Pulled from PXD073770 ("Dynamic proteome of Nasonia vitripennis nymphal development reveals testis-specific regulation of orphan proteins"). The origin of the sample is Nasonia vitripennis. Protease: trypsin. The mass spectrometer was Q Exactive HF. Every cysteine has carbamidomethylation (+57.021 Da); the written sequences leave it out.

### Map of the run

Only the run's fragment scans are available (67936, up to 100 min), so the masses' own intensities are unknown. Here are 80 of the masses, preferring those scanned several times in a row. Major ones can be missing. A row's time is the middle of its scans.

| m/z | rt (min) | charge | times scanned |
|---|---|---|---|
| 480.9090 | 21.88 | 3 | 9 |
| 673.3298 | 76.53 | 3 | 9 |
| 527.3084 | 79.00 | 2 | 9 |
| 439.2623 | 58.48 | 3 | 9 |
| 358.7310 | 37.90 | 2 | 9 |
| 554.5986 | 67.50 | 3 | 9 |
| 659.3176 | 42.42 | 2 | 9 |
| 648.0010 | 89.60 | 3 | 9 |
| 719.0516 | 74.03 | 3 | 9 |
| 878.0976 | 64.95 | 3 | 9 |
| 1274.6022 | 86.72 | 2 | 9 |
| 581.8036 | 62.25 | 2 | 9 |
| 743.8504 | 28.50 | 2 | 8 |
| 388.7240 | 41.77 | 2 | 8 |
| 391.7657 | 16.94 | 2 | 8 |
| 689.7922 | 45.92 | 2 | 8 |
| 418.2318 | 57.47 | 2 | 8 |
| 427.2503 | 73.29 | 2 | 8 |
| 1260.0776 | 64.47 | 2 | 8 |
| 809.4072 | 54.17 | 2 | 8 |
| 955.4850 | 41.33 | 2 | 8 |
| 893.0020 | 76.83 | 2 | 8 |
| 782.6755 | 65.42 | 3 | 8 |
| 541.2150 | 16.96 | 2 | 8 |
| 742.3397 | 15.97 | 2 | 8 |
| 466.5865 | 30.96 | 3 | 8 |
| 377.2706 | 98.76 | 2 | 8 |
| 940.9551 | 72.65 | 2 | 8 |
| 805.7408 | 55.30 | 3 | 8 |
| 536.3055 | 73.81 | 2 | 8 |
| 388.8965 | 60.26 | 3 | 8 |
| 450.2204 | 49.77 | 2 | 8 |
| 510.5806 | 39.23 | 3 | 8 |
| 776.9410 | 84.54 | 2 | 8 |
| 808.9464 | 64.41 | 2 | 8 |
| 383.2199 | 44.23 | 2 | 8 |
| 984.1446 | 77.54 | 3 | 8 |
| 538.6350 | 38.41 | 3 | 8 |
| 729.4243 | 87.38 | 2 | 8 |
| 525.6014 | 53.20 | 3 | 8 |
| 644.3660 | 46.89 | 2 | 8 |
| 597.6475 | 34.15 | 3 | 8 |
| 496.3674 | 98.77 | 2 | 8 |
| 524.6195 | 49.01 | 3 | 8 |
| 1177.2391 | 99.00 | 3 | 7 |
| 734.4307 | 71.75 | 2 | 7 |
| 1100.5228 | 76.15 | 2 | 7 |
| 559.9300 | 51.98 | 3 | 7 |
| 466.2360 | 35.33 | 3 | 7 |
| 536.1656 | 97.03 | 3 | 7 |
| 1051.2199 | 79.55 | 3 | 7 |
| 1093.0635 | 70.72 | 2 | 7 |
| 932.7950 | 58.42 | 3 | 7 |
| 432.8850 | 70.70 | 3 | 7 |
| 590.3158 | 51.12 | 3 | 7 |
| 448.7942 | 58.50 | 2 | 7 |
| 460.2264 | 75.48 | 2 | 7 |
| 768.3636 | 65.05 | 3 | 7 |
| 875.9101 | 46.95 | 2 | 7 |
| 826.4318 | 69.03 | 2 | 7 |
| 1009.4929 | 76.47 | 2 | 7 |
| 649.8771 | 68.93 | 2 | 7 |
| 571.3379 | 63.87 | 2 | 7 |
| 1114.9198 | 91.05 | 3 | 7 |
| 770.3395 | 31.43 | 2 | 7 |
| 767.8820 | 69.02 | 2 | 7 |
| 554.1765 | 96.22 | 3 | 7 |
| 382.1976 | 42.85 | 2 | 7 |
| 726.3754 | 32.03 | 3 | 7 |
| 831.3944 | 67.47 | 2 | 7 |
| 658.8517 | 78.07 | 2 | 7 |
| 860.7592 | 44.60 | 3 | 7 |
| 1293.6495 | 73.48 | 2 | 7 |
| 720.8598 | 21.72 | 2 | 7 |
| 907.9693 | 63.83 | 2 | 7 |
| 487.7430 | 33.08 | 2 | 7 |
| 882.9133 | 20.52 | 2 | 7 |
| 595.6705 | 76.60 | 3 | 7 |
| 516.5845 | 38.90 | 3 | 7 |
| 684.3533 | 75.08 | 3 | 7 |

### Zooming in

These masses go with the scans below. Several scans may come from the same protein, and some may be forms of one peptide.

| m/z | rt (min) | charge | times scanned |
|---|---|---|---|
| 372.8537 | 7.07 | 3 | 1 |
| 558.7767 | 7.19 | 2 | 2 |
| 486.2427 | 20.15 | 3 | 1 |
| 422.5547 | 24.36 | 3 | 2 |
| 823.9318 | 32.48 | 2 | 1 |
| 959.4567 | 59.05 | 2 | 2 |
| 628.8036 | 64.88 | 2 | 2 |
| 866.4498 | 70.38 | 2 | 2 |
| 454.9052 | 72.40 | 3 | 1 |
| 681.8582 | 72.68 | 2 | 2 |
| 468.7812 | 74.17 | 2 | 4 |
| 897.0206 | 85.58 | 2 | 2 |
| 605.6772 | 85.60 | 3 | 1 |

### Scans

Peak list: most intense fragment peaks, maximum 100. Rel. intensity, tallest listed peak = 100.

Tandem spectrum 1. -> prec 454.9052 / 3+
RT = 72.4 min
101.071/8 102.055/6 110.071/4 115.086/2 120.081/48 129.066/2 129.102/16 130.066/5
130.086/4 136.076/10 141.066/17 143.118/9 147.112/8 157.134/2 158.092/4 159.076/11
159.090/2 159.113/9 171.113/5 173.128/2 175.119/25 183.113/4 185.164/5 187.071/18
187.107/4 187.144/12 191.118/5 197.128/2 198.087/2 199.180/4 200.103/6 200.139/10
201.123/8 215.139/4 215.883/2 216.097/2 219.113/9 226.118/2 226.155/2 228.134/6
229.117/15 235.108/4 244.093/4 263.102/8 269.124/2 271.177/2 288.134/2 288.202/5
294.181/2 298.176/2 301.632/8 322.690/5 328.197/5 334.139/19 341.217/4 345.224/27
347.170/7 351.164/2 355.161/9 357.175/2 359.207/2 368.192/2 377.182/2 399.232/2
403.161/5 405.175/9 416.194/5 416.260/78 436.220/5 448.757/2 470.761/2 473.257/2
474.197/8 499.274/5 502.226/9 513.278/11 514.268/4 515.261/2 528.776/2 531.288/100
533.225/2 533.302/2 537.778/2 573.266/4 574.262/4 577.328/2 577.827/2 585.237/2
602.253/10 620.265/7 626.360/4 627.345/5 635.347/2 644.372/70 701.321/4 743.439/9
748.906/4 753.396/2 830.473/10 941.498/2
Call: ADFAQSVIDAGIR - 99%
Fragment ions:
* 101.071 = immonium Q
* 120.081 = immonium F
* 129.066 = int. AG
* 143.118 = int. GI-CO
* 158.092 = y1-NH3+
* 159.076 = a2+
* 159.113 = int. SV-CO
* 171.113 = int. GI
* 175.119 = y1+
* 187.071 = b2+
* 187.107 = int. SV
* 191.118 = int. FA-CO
* 198.087 = int. QS-H2O
* 200.103 = int. AQ
* 201.123 = int. ID-CO
* 216.097 = int. QS
* 219.113 = int. FA
* 229.117 = int. ID
* 235.108 = int. DF-CO
* 244.093 = int. DAG
* 263.102 = int. DF
* 271.177 = y2-NH3+
* 288.202 = y2+
* 322.690 = y6++
* 328.197 = y3-NH3+
* 334.139 = b3+
* 345.224 = y3+
* 347.170 = int. FAQ
* 357.175 = int. IDAG
* 377.182 = a4+
* 399.232 = y4-NH3+
* 405.175 = b4+
* 416.260 = y4+
* 470.761 = y9-H2O++
* 513.278 = y5-H2O+
* 531.288 = y5+
* 602.253 = b6-H2O+
* 620.265 = b6+
* 626.360 = y6-H2O+
* 627.345 = y6-NH3+
* 644.372 = y6+
* 701.321 = b7-H2O+
* 743.439 = y7+
* 830.473 = y8+
* 941.498 = y9-NH3+

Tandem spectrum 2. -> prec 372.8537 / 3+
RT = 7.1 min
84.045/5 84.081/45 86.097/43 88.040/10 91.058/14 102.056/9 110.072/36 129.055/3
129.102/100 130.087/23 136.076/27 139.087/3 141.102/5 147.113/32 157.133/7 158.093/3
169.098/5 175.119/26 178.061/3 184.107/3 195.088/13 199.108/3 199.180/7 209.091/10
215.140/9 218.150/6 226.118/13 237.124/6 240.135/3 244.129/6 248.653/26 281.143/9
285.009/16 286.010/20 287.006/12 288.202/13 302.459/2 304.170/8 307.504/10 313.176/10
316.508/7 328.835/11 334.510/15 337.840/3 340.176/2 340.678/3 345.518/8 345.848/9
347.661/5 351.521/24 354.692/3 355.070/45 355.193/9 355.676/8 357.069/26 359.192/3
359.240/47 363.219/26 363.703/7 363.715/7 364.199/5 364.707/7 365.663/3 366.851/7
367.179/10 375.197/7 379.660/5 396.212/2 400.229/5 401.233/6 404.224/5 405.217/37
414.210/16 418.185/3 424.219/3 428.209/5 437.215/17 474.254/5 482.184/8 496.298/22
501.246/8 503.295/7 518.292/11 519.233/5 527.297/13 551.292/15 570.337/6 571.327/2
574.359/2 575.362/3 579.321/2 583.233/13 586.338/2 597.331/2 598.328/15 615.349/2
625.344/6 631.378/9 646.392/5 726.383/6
Call: DKM[Oxidation]TEHAIR - 99%
Fragment ions:
* 84.045 = immonium E-H2O
* 84.081 = immonium K-NH3
* 86.097 = immonium L/I
* 88.040 = a1+
* 102.056 = immonium E
* 110.072 = immonium H
* 158.093 = y1-NH3+
* 175.119 = y1+
* 226.118 = b2-H2O+
* 244.129 = b2+
* 248.653 = y4++
* 288.202 = y2+
* 304.170 = y5-H2O++
* 313.176 = y5++
* 334.510 = y8+++
* 351.521 = parent-CH4SO+++
* 354.692 = y6-H2O++
* 359.240 = y3+
* 363.703 = y6++
* 366.851 = parent-H2O+++
* 367.179 = parent-NH3+++
* 379.660 = b6++
* 405.217 = y7-CH4SO++
* 428.209 = y7-H2O++
* 437.215 = y7++
* 496.298 = y4+
* 625.344 = y5+
* 726.383 = y6+

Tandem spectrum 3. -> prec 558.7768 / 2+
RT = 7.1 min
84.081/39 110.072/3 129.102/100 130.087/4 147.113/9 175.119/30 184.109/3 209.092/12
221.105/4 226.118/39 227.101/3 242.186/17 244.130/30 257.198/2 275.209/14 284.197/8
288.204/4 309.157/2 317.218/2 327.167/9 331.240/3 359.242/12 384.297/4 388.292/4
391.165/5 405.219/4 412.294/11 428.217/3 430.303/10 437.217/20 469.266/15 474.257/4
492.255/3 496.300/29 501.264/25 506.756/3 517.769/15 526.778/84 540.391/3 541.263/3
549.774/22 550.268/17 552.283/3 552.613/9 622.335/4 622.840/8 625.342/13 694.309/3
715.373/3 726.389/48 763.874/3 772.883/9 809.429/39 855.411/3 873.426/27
Same neutral mass as scan 2, in a different charge state and at about the same time. The peaks in common include scan 2's b2+, y1+, y2+, y3+, y4+, y5+, y6+ and y7++.
Call: DKM[Oxidation]TEHAIR - 99%
Fragment ions:
* 84.081 = immonium K-NH3
* 110.072 = immonium H
* 175.119 = y1+
* 226.118 = b2-H2O+
* 227.101 = b2-NH3+
* 244.130 = b2+
* 288.204 = y2+
* 327.167 = b3-CH4SO+
* 359.242 = y3+
* 391.165 = b3+
* 405.219 = y7-CH4SO++
* 428.217 = b4-CH4SO+
* 437.217 = y7++
* 469.266 = y8-CH4SO++
* 492.255 = y8-H2O++
* 496.300 = y4+
* 501.264 = y8++
* 526.778 = parent-CH4SO++
* 549.774 = parent-H2O++
* 550.268 = parent-NH3++
* 625.342 = y5+
* 726.389 = y6+
* 809.429 = y7-CH4SO+
* 855.411 = y7-H2O+
* 873.426 = y7+

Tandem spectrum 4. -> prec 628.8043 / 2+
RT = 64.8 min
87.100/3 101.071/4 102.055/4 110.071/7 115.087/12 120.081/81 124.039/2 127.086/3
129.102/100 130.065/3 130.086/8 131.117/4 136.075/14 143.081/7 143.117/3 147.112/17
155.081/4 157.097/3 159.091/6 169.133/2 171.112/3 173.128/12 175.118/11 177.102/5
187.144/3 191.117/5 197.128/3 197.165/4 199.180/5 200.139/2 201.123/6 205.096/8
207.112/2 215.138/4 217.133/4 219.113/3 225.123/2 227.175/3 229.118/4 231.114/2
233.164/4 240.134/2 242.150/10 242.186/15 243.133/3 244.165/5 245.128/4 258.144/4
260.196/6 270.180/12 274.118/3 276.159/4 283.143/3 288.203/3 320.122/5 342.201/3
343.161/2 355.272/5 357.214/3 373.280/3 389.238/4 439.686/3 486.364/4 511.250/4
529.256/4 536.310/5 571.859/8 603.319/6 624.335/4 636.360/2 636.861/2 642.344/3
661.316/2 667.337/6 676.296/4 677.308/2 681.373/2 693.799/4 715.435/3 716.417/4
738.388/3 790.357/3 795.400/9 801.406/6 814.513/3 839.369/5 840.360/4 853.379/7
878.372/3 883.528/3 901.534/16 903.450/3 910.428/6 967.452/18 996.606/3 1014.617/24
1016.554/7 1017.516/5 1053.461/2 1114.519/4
Call: AAFGDGAMFIEK - 99%
Fragment ions:
* 102.055 = immonium E
* 115.087 = a2+
* 120.081 = immonium F
* 129.102 = y1-H2O+
* 130.086 = y1-NH3+
* 143.081 = b2+
* 147.112 = y1+
* 258.144 = y2-H2O+
* 276.159 = y2+
* 320.122 = int. FGD
* 389.238 = y3+
* 536.310 = y4+
* 667.337 = y5+
* 738.388 = y6+
* 795.400 = y7+
* 910.428 = y8+
* 967.452 = y9+
* 1114.519 = y10+
Probably co-isolated: IKLSVNDLIIK [z=2] - b2+ 242.186, y2+ 260.196, b3+ 355.272, y3+ 373.280, y4+ 486.364, y6+ 715.435, b8+ 883.528, y8+ 901.534, b9+ 996.606, y9+ 1014.617

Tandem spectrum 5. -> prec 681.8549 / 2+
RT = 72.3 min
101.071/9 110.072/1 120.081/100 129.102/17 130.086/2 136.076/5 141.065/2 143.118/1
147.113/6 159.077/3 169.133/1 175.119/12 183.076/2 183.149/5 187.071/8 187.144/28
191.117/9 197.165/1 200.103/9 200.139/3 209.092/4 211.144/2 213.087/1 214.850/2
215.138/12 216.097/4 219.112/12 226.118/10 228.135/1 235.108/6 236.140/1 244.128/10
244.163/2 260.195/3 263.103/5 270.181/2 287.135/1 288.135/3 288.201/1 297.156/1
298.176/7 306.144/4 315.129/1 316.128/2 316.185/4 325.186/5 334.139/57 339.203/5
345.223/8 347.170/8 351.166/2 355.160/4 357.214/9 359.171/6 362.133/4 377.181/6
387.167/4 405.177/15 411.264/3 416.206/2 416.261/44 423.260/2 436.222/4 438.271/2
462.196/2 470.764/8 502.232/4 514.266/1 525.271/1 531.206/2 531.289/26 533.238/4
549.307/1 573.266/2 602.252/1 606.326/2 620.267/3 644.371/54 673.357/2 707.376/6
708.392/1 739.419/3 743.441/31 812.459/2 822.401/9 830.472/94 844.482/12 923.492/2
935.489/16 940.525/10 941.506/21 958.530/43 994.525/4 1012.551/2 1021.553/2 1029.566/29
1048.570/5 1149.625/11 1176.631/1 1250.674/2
The same neutral mass as scan 1, in a different charge state and at about the same time. The peaks in common include scan 1's y1+, y2+, y3+, y4+, y5+, y6+, y7+ and y8+.
Call: ADFAQSVIDAGIR - 99%
Fragment ions:
* 101.071 = immonium Q
* 120.081 = immonium F
* 159.077 = a2+
* 175.119 = y1+
* 187.071 = b2+
* 191.117 = int. FA-CO
* 200.103 = int. AQ
* 216.097 = int. QS
* 219.112 = int. FA
* 235.108 = int. DF-CO
* 263.103 = int. DF
* 287.135 = int. AQS
* 288.201 = y2+
* 306.144 = a3+
* 316.128 = b3-H2O+
* 334.139 = b3+
* 345.223 = y3+
* 347.170 = int. FAQ
* 377.181 = a4+
* 387.167 = b4-H2O+
* 405.177 = b4+
* 416.261 = y4+
* 462.196 = int. DFAQ
* 470.764 = y9-H2O++
* 514.266 = y5-NH3+
* 531.289 = y5+
* 533.238 = b5+
* 602.252 = b6-H2O+
* 620.267 = b6+
* 644.371 = y6+
* 743.441 = y7+
* 812.459 = y8-H2O+
* 830.472 = y8+
* 940.525 = y9-H2O+
* 941.506 = y9-NH3+
* 958.530 = y9+
* 1029.566 = y10+
* 1176.631 = y11+
Probably co-isolated: TLTIIDTGIGMTK [z=2] - y1+ 147.113, b2+ 215.138, b3+ 316.185, y4+ 436.222, y5+ 549.307, y6+ 606.326, y7+ 707.376, y8+ 822.401, y9+ 935.489, y10+ 1048.570

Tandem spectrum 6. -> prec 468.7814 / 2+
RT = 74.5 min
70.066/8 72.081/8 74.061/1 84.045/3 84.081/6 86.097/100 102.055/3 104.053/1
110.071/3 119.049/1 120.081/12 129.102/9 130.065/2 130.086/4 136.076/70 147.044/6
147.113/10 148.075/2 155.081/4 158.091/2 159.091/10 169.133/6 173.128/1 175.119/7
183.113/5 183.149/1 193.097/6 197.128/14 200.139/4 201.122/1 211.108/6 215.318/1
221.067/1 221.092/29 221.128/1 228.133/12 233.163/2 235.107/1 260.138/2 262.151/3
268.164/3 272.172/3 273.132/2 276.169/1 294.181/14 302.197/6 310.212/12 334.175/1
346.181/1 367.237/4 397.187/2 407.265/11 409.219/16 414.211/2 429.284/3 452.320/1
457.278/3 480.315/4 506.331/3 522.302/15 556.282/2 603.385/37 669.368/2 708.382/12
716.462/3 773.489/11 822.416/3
Call: YGLPVIFK - 99%
Fragment ions:
* 70.066 = immonium P
* 72.081 = immonium V
* 84.081 = immonium K-NH3
* 86.097 = immonium L/I
* 120.081 = immonium F
* 129.102 = y1-H2O+
* 130.086 = y1-NH3+
* 136.076 = immonium Y
* 147.113 = y1+
* 169.133 = int. PV-CO
* 193.097 = a2+
* 197.128 = int. PV
* 221.092 = b2+
* 268.164 = int. GLP
* 276.169 = y2-H2O+
* 294.181 = y2+
* 302.197 = y5++
* 310.212 = int. LPV
* 334.175 = b3+
* 407.265 = y3+
* 457.278 = int. PVIF
* 506.331 = y4+
* 603.385 = y5+
* 716.462 = y6+
* 773.489 = y7+

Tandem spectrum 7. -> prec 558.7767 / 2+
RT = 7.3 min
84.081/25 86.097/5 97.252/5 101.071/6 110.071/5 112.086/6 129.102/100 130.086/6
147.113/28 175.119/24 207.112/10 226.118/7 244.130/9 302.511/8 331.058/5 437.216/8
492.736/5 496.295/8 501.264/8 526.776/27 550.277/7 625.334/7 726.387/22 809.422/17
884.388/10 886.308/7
The same precursor as scan 3 and at about the same time. Shared peaks include scan 3's b2+, y1+, y4+, y5+, y6+, y7++ and y8++.
Call: DKM[Oxidation]TEHAIR - 99%
Fragment ions:
* 84.081 = immonium K-NH3
* 86.097 = immonium L/I
* 110.071 = immonium H
* 112.086 = immonium R-NH3
* 175.119 = y1+
* 226.118 = b2-H2O+
* 244.130 = b2+
* 437.216 = y7++
* 496.295 = y4+
* 501.264 = y8++
* 526.776 = parent-CH4SO++
* 625.334 = y5+
* 726.387 = y6+
* 809.422 = y7-CH4SO+

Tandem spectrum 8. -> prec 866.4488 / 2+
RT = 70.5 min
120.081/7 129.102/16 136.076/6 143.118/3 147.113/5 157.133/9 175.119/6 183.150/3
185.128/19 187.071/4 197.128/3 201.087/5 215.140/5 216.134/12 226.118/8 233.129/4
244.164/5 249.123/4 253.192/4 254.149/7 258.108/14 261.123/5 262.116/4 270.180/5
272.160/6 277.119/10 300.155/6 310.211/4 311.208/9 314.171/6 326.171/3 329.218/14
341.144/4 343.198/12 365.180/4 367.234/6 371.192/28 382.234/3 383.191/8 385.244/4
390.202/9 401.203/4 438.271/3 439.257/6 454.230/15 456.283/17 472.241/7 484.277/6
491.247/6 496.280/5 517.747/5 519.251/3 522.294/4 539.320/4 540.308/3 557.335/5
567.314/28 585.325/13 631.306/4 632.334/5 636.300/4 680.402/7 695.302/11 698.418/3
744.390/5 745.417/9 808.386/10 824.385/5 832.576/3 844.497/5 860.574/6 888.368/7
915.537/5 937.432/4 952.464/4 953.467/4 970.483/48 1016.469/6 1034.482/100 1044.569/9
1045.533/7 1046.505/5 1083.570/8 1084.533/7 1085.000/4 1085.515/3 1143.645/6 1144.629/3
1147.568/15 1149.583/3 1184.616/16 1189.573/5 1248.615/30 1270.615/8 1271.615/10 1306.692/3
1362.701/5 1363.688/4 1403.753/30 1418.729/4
Call: IAEGITLPELGM[Oxidation]TQDK - 99%
Fragment ions:
* 129.102 = y1-H2O+
* 147.113 = y1+
* 157.133 = a2+
* 185.128 = b2+
* 254.149 = int. GIT-H2O
* 258.108 = int. AEG
* 272.160 = int. GIT
* 300.155 = int. EGI
* 314.171 = b3+
* 343.198 = a4+
* 371.192 = b4+
* 385.244 = int. GITL
* 390.202 = y3+
* 401.203 = int. EGIT
* 456.283 = a5+
* 484.277 = b5+
* 491.247 = y4+
* 517.747 = y9++
* 567.314 = b6-H2O+
* 585.325 = b6+
* 631.306 = y6-CH4SO+
* 680.402 = b7-H2O+
* 695.302 = y6+
* 744.390 = y7-CH4SO+
* 808.386 = y7+
* 937.432 = y8+
* 970.483 = y9-CH4SO+
* 1016.469 = y9-H2O+
* 1034.482 = y9+
* 1083.570 = y10-CH4SO+
* 1147.568 = y10+
* 1184.616 = y11-CH4SO+
* 1248.615 = y11+
* 1418.729 = y13+

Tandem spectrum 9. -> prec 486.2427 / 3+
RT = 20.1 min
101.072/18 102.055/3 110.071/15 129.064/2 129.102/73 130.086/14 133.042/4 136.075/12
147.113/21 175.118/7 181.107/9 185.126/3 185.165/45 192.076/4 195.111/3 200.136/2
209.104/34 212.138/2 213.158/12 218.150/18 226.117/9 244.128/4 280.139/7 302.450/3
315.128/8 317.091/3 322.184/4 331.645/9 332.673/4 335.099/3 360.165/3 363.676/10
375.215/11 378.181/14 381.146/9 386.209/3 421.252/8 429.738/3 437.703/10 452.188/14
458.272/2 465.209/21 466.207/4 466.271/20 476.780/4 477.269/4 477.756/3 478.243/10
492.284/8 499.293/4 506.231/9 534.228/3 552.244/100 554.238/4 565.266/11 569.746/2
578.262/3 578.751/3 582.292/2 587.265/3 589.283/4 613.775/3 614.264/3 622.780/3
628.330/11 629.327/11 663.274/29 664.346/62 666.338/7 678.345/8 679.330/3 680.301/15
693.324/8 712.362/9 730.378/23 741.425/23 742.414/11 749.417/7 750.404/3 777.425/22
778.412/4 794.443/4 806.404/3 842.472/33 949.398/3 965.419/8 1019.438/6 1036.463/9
Call: VIAHAGDLQSSCAK - 90%
Fragment ions:
* 101.072 = immonium Q
* 110.071 = immonium H
* 129.102 = y1-H2O+
* 130.086 = y1-NH3+
* 133.042 = immonium C(cam)
* 147.113 = y1+
* 181.107 = int. AH-CO
* 185.126 = int. IA
* 185.165 = a2+
* 200.136 = y2-H2O+
* 209.104 = int. AH
* 213.158 = b2+
* 218.150 = y2+
* 280.139 = int. AHA
* 317.091 = int. SSC-H2O
* 322.184 = int. IAH
* 331.645 = y6-H2O++
* 332.673 = b7++
* 335.099 = int. SSC
* 378.181 = y3+
* 421.252 = b4+
* 465.209 = y4+
* 492.284 = b5+
* 534.228 = y5-H2O+
* 552.244 = y5+
* 578.262 = y11-H2O++
* 578.751 = y11-NH3++
* 587.265 = y11++
* 613.775 = y12-H2O++
* 614.264 = y12-NH3++
* 622.780 = y12++
* 663.274 = y6-NH3+
* 664.346 = b7+
* 679.330 = y13++
* 680.301 = y6+
* 777.425 = b8+
* 965.419 = y9+
* 1019.438 = y10-NH3+
* 1036.463 = y10+

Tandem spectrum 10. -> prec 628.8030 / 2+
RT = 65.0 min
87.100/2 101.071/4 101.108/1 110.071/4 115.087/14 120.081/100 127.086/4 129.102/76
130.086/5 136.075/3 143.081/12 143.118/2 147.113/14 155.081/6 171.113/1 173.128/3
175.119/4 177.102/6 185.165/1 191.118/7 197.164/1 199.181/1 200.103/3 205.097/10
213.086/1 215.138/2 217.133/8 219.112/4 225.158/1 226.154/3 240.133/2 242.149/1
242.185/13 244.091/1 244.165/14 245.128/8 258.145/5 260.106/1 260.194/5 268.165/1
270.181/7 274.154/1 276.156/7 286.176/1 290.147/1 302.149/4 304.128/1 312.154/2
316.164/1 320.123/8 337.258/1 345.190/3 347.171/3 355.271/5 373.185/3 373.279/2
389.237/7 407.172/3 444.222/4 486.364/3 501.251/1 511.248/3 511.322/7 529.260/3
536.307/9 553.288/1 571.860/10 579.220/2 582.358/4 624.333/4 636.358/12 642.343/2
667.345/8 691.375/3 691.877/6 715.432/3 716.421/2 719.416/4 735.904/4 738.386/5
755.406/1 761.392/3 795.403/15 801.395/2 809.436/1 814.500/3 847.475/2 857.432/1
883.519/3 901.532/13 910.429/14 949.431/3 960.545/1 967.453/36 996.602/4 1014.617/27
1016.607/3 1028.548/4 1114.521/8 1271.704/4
Same precursor as scan 4 and at about the same time. Shared peaks include scan 4's y3+, y4+, y5+, y6+, y7+, y8+, y9+ and y10+.
Call: AAFGDGAMFIEK - 99%
Fragment ions:
* 101.108 = immonium K
* 115.087 = a2+
* 120.081 = immonium F
* 129.102 = y1-H2O+
* 130.086 = y1-NH3+
* 143.081 = b2+
* 147.113 = y1+
* 244.091 = int. DGA
* 258.145 = y2-H2O+
* 260.106 = int. GAM
* 276.156 = y2+
* 290.147 = b3+
* 320.123 = int. FGD
* 347.171 = b4+
* 389.237 = y3+
* 407.172 = int. GAMF
* 536.307 = y4+
* 667.345 = y5+
* 738.386 = y6+
* 795.403 = y7+
* 910.429 = y8+
* 949.431 = y9-H2O+
* 967.453 = y9+
* 1114.521 = y10+
Probably co-isolated: IKLSVNDLIIK [z=2] - b2+ 242.185, y2+ 260.194, b3+ 355.271, y3+ 373.279, y4+ 486.364, y6+ 715.432, y7+ 814.500, b8+ 883.519, y8+ 901.532, b9+ 996.602, y9+ 1014.617

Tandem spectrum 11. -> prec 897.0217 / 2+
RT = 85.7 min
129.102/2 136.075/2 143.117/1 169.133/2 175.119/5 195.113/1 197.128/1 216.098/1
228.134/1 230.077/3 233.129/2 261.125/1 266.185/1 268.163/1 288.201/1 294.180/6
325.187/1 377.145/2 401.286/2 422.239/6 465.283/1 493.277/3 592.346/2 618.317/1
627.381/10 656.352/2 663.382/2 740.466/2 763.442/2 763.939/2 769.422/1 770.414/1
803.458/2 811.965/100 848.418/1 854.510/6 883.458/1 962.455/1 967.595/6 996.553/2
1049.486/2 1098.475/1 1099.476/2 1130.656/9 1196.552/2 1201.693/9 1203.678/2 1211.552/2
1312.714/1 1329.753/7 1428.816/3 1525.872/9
Call: GLPPVQAYLNIPEIIR - 99%
Fragment ions:
* 136.075 = immonium Y
* 143.117 = a2+
* 169.133 = int. PV-CO
* 175.119 = y1+
* 195.113 = int. PP
* 197.128 = int. PV
* 228.134 = int. VQ
* 268.163 = b3+
* 288.201 = y2+
* 294.180 = int. PPV
* 325.187 = int. PVQ
* 401.286 = y3+
* 422.239 = int. PPVQ
* 493.277 = int. PPVQA
* 592.346 = b6+
* 627.381 = y5+
* 663.382 = b7+
* 740.466 = y6+
* 763.442 = y13++
* 763.939 = y13++ 13C
* 803.458 = y14-NH3++
* 811.965 = y14++
* 854.510 = y7+
* 967.595 = y8+
* 1130.656 = y9+
* 1201.693 = y10+
* 1312.714 = y11-NH3+
* 1329.753 = y11+
* 1428.816 = y12+
* 1525.872 = y13+

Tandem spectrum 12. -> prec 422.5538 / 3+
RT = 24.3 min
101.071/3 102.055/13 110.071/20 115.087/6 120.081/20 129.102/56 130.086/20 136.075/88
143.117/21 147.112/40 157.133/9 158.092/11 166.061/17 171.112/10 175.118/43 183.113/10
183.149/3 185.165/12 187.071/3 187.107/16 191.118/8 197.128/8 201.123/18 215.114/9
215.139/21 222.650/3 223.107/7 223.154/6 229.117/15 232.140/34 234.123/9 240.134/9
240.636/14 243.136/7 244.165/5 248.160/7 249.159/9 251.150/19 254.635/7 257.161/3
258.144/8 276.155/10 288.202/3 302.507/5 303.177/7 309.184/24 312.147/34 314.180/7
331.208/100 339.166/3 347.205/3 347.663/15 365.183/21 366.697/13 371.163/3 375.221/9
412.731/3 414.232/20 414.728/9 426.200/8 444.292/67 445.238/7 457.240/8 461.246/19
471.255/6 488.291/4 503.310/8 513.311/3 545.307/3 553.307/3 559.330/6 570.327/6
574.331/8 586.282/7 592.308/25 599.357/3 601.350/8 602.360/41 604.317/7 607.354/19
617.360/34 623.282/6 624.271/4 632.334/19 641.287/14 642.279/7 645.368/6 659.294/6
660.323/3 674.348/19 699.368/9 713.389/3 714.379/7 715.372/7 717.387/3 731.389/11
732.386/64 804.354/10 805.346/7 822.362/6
Call: QKADESYIVGR - 99%
Fragment ions:
* 101.071 = a1+
* 102.055 = immonium E
* 120.081 = b2-H2O++
* 136.075 = immonium Y
* 158.092 = y1-NH3+
* 175.118 = y1+
* 215.114 = y2-NH3+
* 222.650 = y4++
* 232.140 = y2+
* 240.134 = b2-NH3+
* 257.161 = b2+
* 314.180 = y3-NH3+
* 331.208 = y3+
* 426.200 = b4-NH3+
* 444.292 = y4+
* 607.354 = y5+
* 641.287 = b6-H2O+
* 659.294 = b6+
* 804.354 = b7-H2O+
* 822.362 = b7+

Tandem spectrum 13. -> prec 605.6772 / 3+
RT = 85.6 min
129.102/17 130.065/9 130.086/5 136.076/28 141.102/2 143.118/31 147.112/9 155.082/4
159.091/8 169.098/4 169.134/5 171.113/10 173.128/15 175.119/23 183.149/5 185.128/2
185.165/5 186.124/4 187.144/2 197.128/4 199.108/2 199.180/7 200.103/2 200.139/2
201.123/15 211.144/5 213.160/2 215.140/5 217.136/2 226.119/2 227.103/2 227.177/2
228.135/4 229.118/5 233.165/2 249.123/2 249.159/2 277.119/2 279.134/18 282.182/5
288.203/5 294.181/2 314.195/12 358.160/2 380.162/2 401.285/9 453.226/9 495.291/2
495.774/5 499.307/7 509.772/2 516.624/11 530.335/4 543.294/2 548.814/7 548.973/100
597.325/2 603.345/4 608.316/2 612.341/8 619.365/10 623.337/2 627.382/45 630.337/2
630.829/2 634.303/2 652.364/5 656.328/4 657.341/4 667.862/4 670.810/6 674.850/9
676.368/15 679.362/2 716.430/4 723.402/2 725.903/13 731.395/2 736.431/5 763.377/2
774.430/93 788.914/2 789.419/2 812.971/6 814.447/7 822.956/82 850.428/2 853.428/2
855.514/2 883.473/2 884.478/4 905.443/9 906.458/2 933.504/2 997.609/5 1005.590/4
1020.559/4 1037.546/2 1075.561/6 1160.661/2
Call: unknown

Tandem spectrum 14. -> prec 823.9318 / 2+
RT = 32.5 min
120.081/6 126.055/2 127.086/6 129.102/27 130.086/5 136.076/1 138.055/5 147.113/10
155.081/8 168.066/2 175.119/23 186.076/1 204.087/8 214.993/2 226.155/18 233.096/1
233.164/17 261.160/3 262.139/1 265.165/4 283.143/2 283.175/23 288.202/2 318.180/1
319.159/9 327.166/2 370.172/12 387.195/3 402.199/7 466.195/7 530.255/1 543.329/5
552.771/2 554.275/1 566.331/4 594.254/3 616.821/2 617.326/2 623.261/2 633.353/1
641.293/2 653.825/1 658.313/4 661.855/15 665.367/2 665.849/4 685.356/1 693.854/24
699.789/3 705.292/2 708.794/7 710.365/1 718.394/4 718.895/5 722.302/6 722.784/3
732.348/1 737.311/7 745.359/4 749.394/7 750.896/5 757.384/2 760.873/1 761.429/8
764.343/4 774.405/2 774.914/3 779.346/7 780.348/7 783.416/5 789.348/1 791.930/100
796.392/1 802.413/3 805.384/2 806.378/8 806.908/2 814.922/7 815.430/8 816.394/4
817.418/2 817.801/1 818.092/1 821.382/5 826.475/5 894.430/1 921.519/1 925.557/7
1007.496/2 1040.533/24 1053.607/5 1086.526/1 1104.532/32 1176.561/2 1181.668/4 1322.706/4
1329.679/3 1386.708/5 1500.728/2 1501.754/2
Call: FIGPKPSVVQQM[Oxidation]GDK - 99%
Fragment ions:
* 120.081 = immonium F
* 129.102 = y1-H2O+
* 130.086 = y1-NH3+
* 147.113 = y1+
* 233.164 = a2+
* 261.160 = b2+
* 262.139 = y2+
* 283.175 = int. GPK
* 318.180 = b3+
* 319.159 = y3+
* 402.199 = y4-CH4SO+
* 466.195 = y4+
* 530.255 = y5-CH4SO+
* 543.329 = b5+
* 552.771 = y10++
* 594.254 = y5+
* 616.821 = y11++
* 617.326 = y11++ 13C
* 658.313 = y6-CH4SO+
* 661.855 = y13-CH4SO++
* 693.854 = y13++
* 705.292 = y6-NH3+
* 722.302 = y6+
* 757.384 = y7-CH4SO+
* 791.930 = parent-CH4SO++
* 814.922 = parent-H2O++
* 815.430 = parent-NH3++
* 821.382 = y7+
* 826.475 = b8+
* 925.557 = b9+
* 1007.496 = y9+
* 1040.533 = y10-CH4SO+
* 1053.607 = b10+
* 1086.526 = y10-H2O+
* 1104.532 = y10+
* 1181.668 = b11+
* 1322.706 = y13-CH4SO+
* 1329.679 = y12+
* 1386.708 = y13+
* 1500.728 = b14+

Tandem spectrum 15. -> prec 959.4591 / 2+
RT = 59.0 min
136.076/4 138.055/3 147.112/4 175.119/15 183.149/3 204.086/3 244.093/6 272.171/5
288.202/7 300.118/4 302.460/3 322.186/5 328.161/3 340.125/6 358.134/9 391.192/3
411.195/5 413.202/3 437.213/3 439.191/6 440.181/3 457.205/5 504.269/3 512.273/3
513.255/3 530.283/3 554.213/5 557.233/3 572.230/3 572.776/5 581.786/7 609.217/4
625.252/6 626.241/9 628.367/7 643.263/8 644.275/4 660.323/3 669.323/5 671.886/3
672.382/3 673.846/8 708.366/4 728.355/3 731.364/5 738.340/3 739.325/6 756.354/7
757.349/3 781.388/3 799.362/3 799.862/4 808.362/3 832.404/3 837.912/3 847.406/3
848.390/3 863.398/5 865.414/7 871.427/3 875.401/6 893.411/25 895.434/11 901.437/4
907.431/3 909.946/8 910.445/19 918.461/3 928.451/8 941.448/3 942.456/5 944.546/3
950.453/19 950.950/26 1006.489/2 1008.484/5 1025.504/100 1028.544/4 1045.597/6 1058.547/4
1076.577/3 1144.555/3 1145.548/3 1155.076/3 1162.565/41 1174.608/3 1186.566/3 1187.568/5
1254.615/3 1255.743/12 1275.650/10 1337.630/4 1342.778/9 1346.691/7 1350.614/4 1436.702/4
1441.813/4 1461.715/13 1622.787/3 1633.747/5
Call: ENNVDAIHPGYGFLSER - 99%
Fragment ions:
* 136.076 = immonium Y
* 175.119 = y1+
* 244.093 = b2+
* 322.186 = int. AIH
* 328.161 = int. NNV
* 340.125 = b3-H2O+
* 358.134 = b3+
* 391.192 = y3+
* 437.213 = int. DAIH
* 439.191 = b4-H2O+
* 440.181 = b4-NH3+
* 457.205 = b4+
* 513.255 = y9++
* 554.213 = b5-H2O+
* 572.230 = b5+
* 572.776 = y10-H2O++
* 581.786 = y10++
* 625.252 = b6-H2O+
* 626.241 = b6-NH3+
* 643.263 = b6+
* 673.846 = y12++
* 708.366 = y6+
* 728.355 = a7+
* 731.364 = y13++
* 738.340 = b7-H2O+
* 739.325 = b7-NH3+
* 756.354 = b7+
* 799.362 = b15-NH3++
* 799.862 = b15-NH3++ 13C
* 837.912 = y15++
* 863.398 = b16-H2O++
* 865.414 = a8+
* 871.427 = y7+
* 875.401 = b8-H2O+
* 893.411 = b8+
* 910.445 = y8-H2O+
* 928.451 = y8+
* 950.453 = parent-H2O++
* 950.950 = parent-NH3++
* 1008.484 = y9-NH3+
* 1025.504 = y9+
* 1144.555 = y10-H2O+
* 1145.548 = y10-NH3+
* 1162.565 = y10+
* 1275.650 = y11+
* 1346.691 = y12+
* 1461.715 = y13+

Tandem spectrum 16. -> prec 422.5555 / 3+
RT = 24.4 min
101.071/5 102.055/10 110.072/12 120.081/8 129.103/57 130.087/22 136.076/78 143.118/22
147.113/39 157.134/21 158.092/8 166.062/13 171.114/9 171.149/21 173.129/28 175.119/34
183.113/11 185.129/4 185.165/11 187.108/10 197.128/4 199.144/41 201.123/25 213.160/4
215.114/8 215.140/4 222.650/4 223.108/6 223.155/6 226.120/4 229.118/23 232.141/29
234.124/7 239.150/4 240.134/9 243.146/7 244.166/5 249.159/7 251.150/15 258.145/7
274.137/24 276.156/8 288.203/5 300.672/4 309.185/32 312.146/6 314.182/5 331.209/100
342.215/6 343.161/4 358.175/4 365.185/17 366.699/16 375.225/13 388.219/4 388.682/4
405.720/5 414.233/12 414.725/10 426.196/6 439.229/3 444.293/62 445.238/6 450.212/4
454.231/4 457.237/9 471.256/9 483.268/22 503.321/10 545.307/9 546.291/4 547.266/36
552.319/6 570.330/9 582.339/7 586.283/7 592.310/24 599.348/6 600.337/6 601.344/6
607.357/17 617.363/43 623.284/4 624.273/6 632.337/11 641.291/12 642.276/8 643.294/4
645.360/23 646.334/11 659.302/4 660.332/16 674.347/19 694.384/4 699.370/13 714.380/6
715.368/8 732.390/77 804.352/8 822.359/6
The same precursor as scan 12 and at about the same time. Recurring here: scan 12's b6+, b7+, y1+, y2+, y3+, y4+, y4++ and y5+.
Call: QKADESYIVGR - 99%
Fragment ions:
* 101.071 = a1+
* 102.055 = immonium E
* 136.076 = immonium Y
* 158.092 = y1-NH3+
* 175.119 = y1+
* 215.114 = y2-NH3+
* 222.650 = y4++
* 232.141 = y2+
* 239.150 = b2-H2O+
* 240.134 = b2-NH3+
* 314.182 = y3-NH3+
* 331.209 = y3+
* 426.196 = b4-NH3+
* 444.293 = y4+
* 607.357 = y5+
* 641.291 = b6-H2O+
* 642.276 = b6-NH3+
* 659.302 = b6+
* 694.384 = y6+
* 804.352 = b7-H2O+
* 822.359 = b7+

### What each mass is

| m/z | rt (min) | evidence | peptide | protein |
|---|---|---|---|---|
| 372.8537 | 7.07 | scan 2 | DKM[Oxidation]TEHAIR | Pyruvate carboxylase (A0A7M7TEM9) |
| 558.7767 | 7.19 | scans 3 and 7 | DKM[Oxidation]TEHAIR | Pyruvate carboxylase (A0A7M7TEM9) |
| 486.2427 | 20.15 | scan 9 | VIAHAGDLQSSCAK | Pyruvate carboxylase (A0A7M7TEM9) |
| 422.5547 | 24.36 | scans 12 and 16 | QKADESYIVGR | Pyruvate carboxylase (A0A7M7TEM9) |
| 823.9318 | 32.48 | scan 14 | FIGPKPSVVQQM[Oxidation]GDK | Pyruvate carboxylase (A0A7M7TEM9) |
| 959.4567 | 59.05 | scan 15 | ENNVDAIHPGYGFLSER | Pyruvate carboxylase (A0A7M7TEM9) |
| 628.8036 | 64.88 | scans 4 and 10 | AAFGDGAMFIEK | Pyruvate carboxylase (A0A7M7TEM9) |
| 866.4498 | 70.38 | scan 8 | IAEGITLPELGM[Oxidation]TQDK | Pyruvate carboxylase (A0A7M7TEM9) |
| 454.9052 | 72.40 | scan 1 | ADFAQSVIDAGIR | Pyruvate carboxylase (A0A7M7TEM9) |
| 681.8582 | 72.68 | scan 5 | ADFAQSVIDAGIR | Pyruvate carboxylase (A0A7M7TEM9) |
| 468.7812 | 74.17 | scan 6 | YGLPVIFK | Pyruvate carboxylase (A0A7M7TEM9) |
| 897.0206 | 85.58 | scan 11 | GLPPVQAYLNIPEIIR | Pyruvate carboxylase (A0A7M7TEM9) |
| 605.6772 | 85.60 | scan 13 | unlabelled | - |

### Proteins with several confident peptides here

- Scans 1, 2, 3, 4, 5, 6, 7, 8, 9, 10, 11, 12, 14, 15 and 16: 10 peptides of Pyruvate carboxylase (100115516, A0A7M7TEM9). These scans cover residues 78-104, 108-152, 187-194, 226-237, 289-297, 351-366 and 429-442 of its 1196 residues.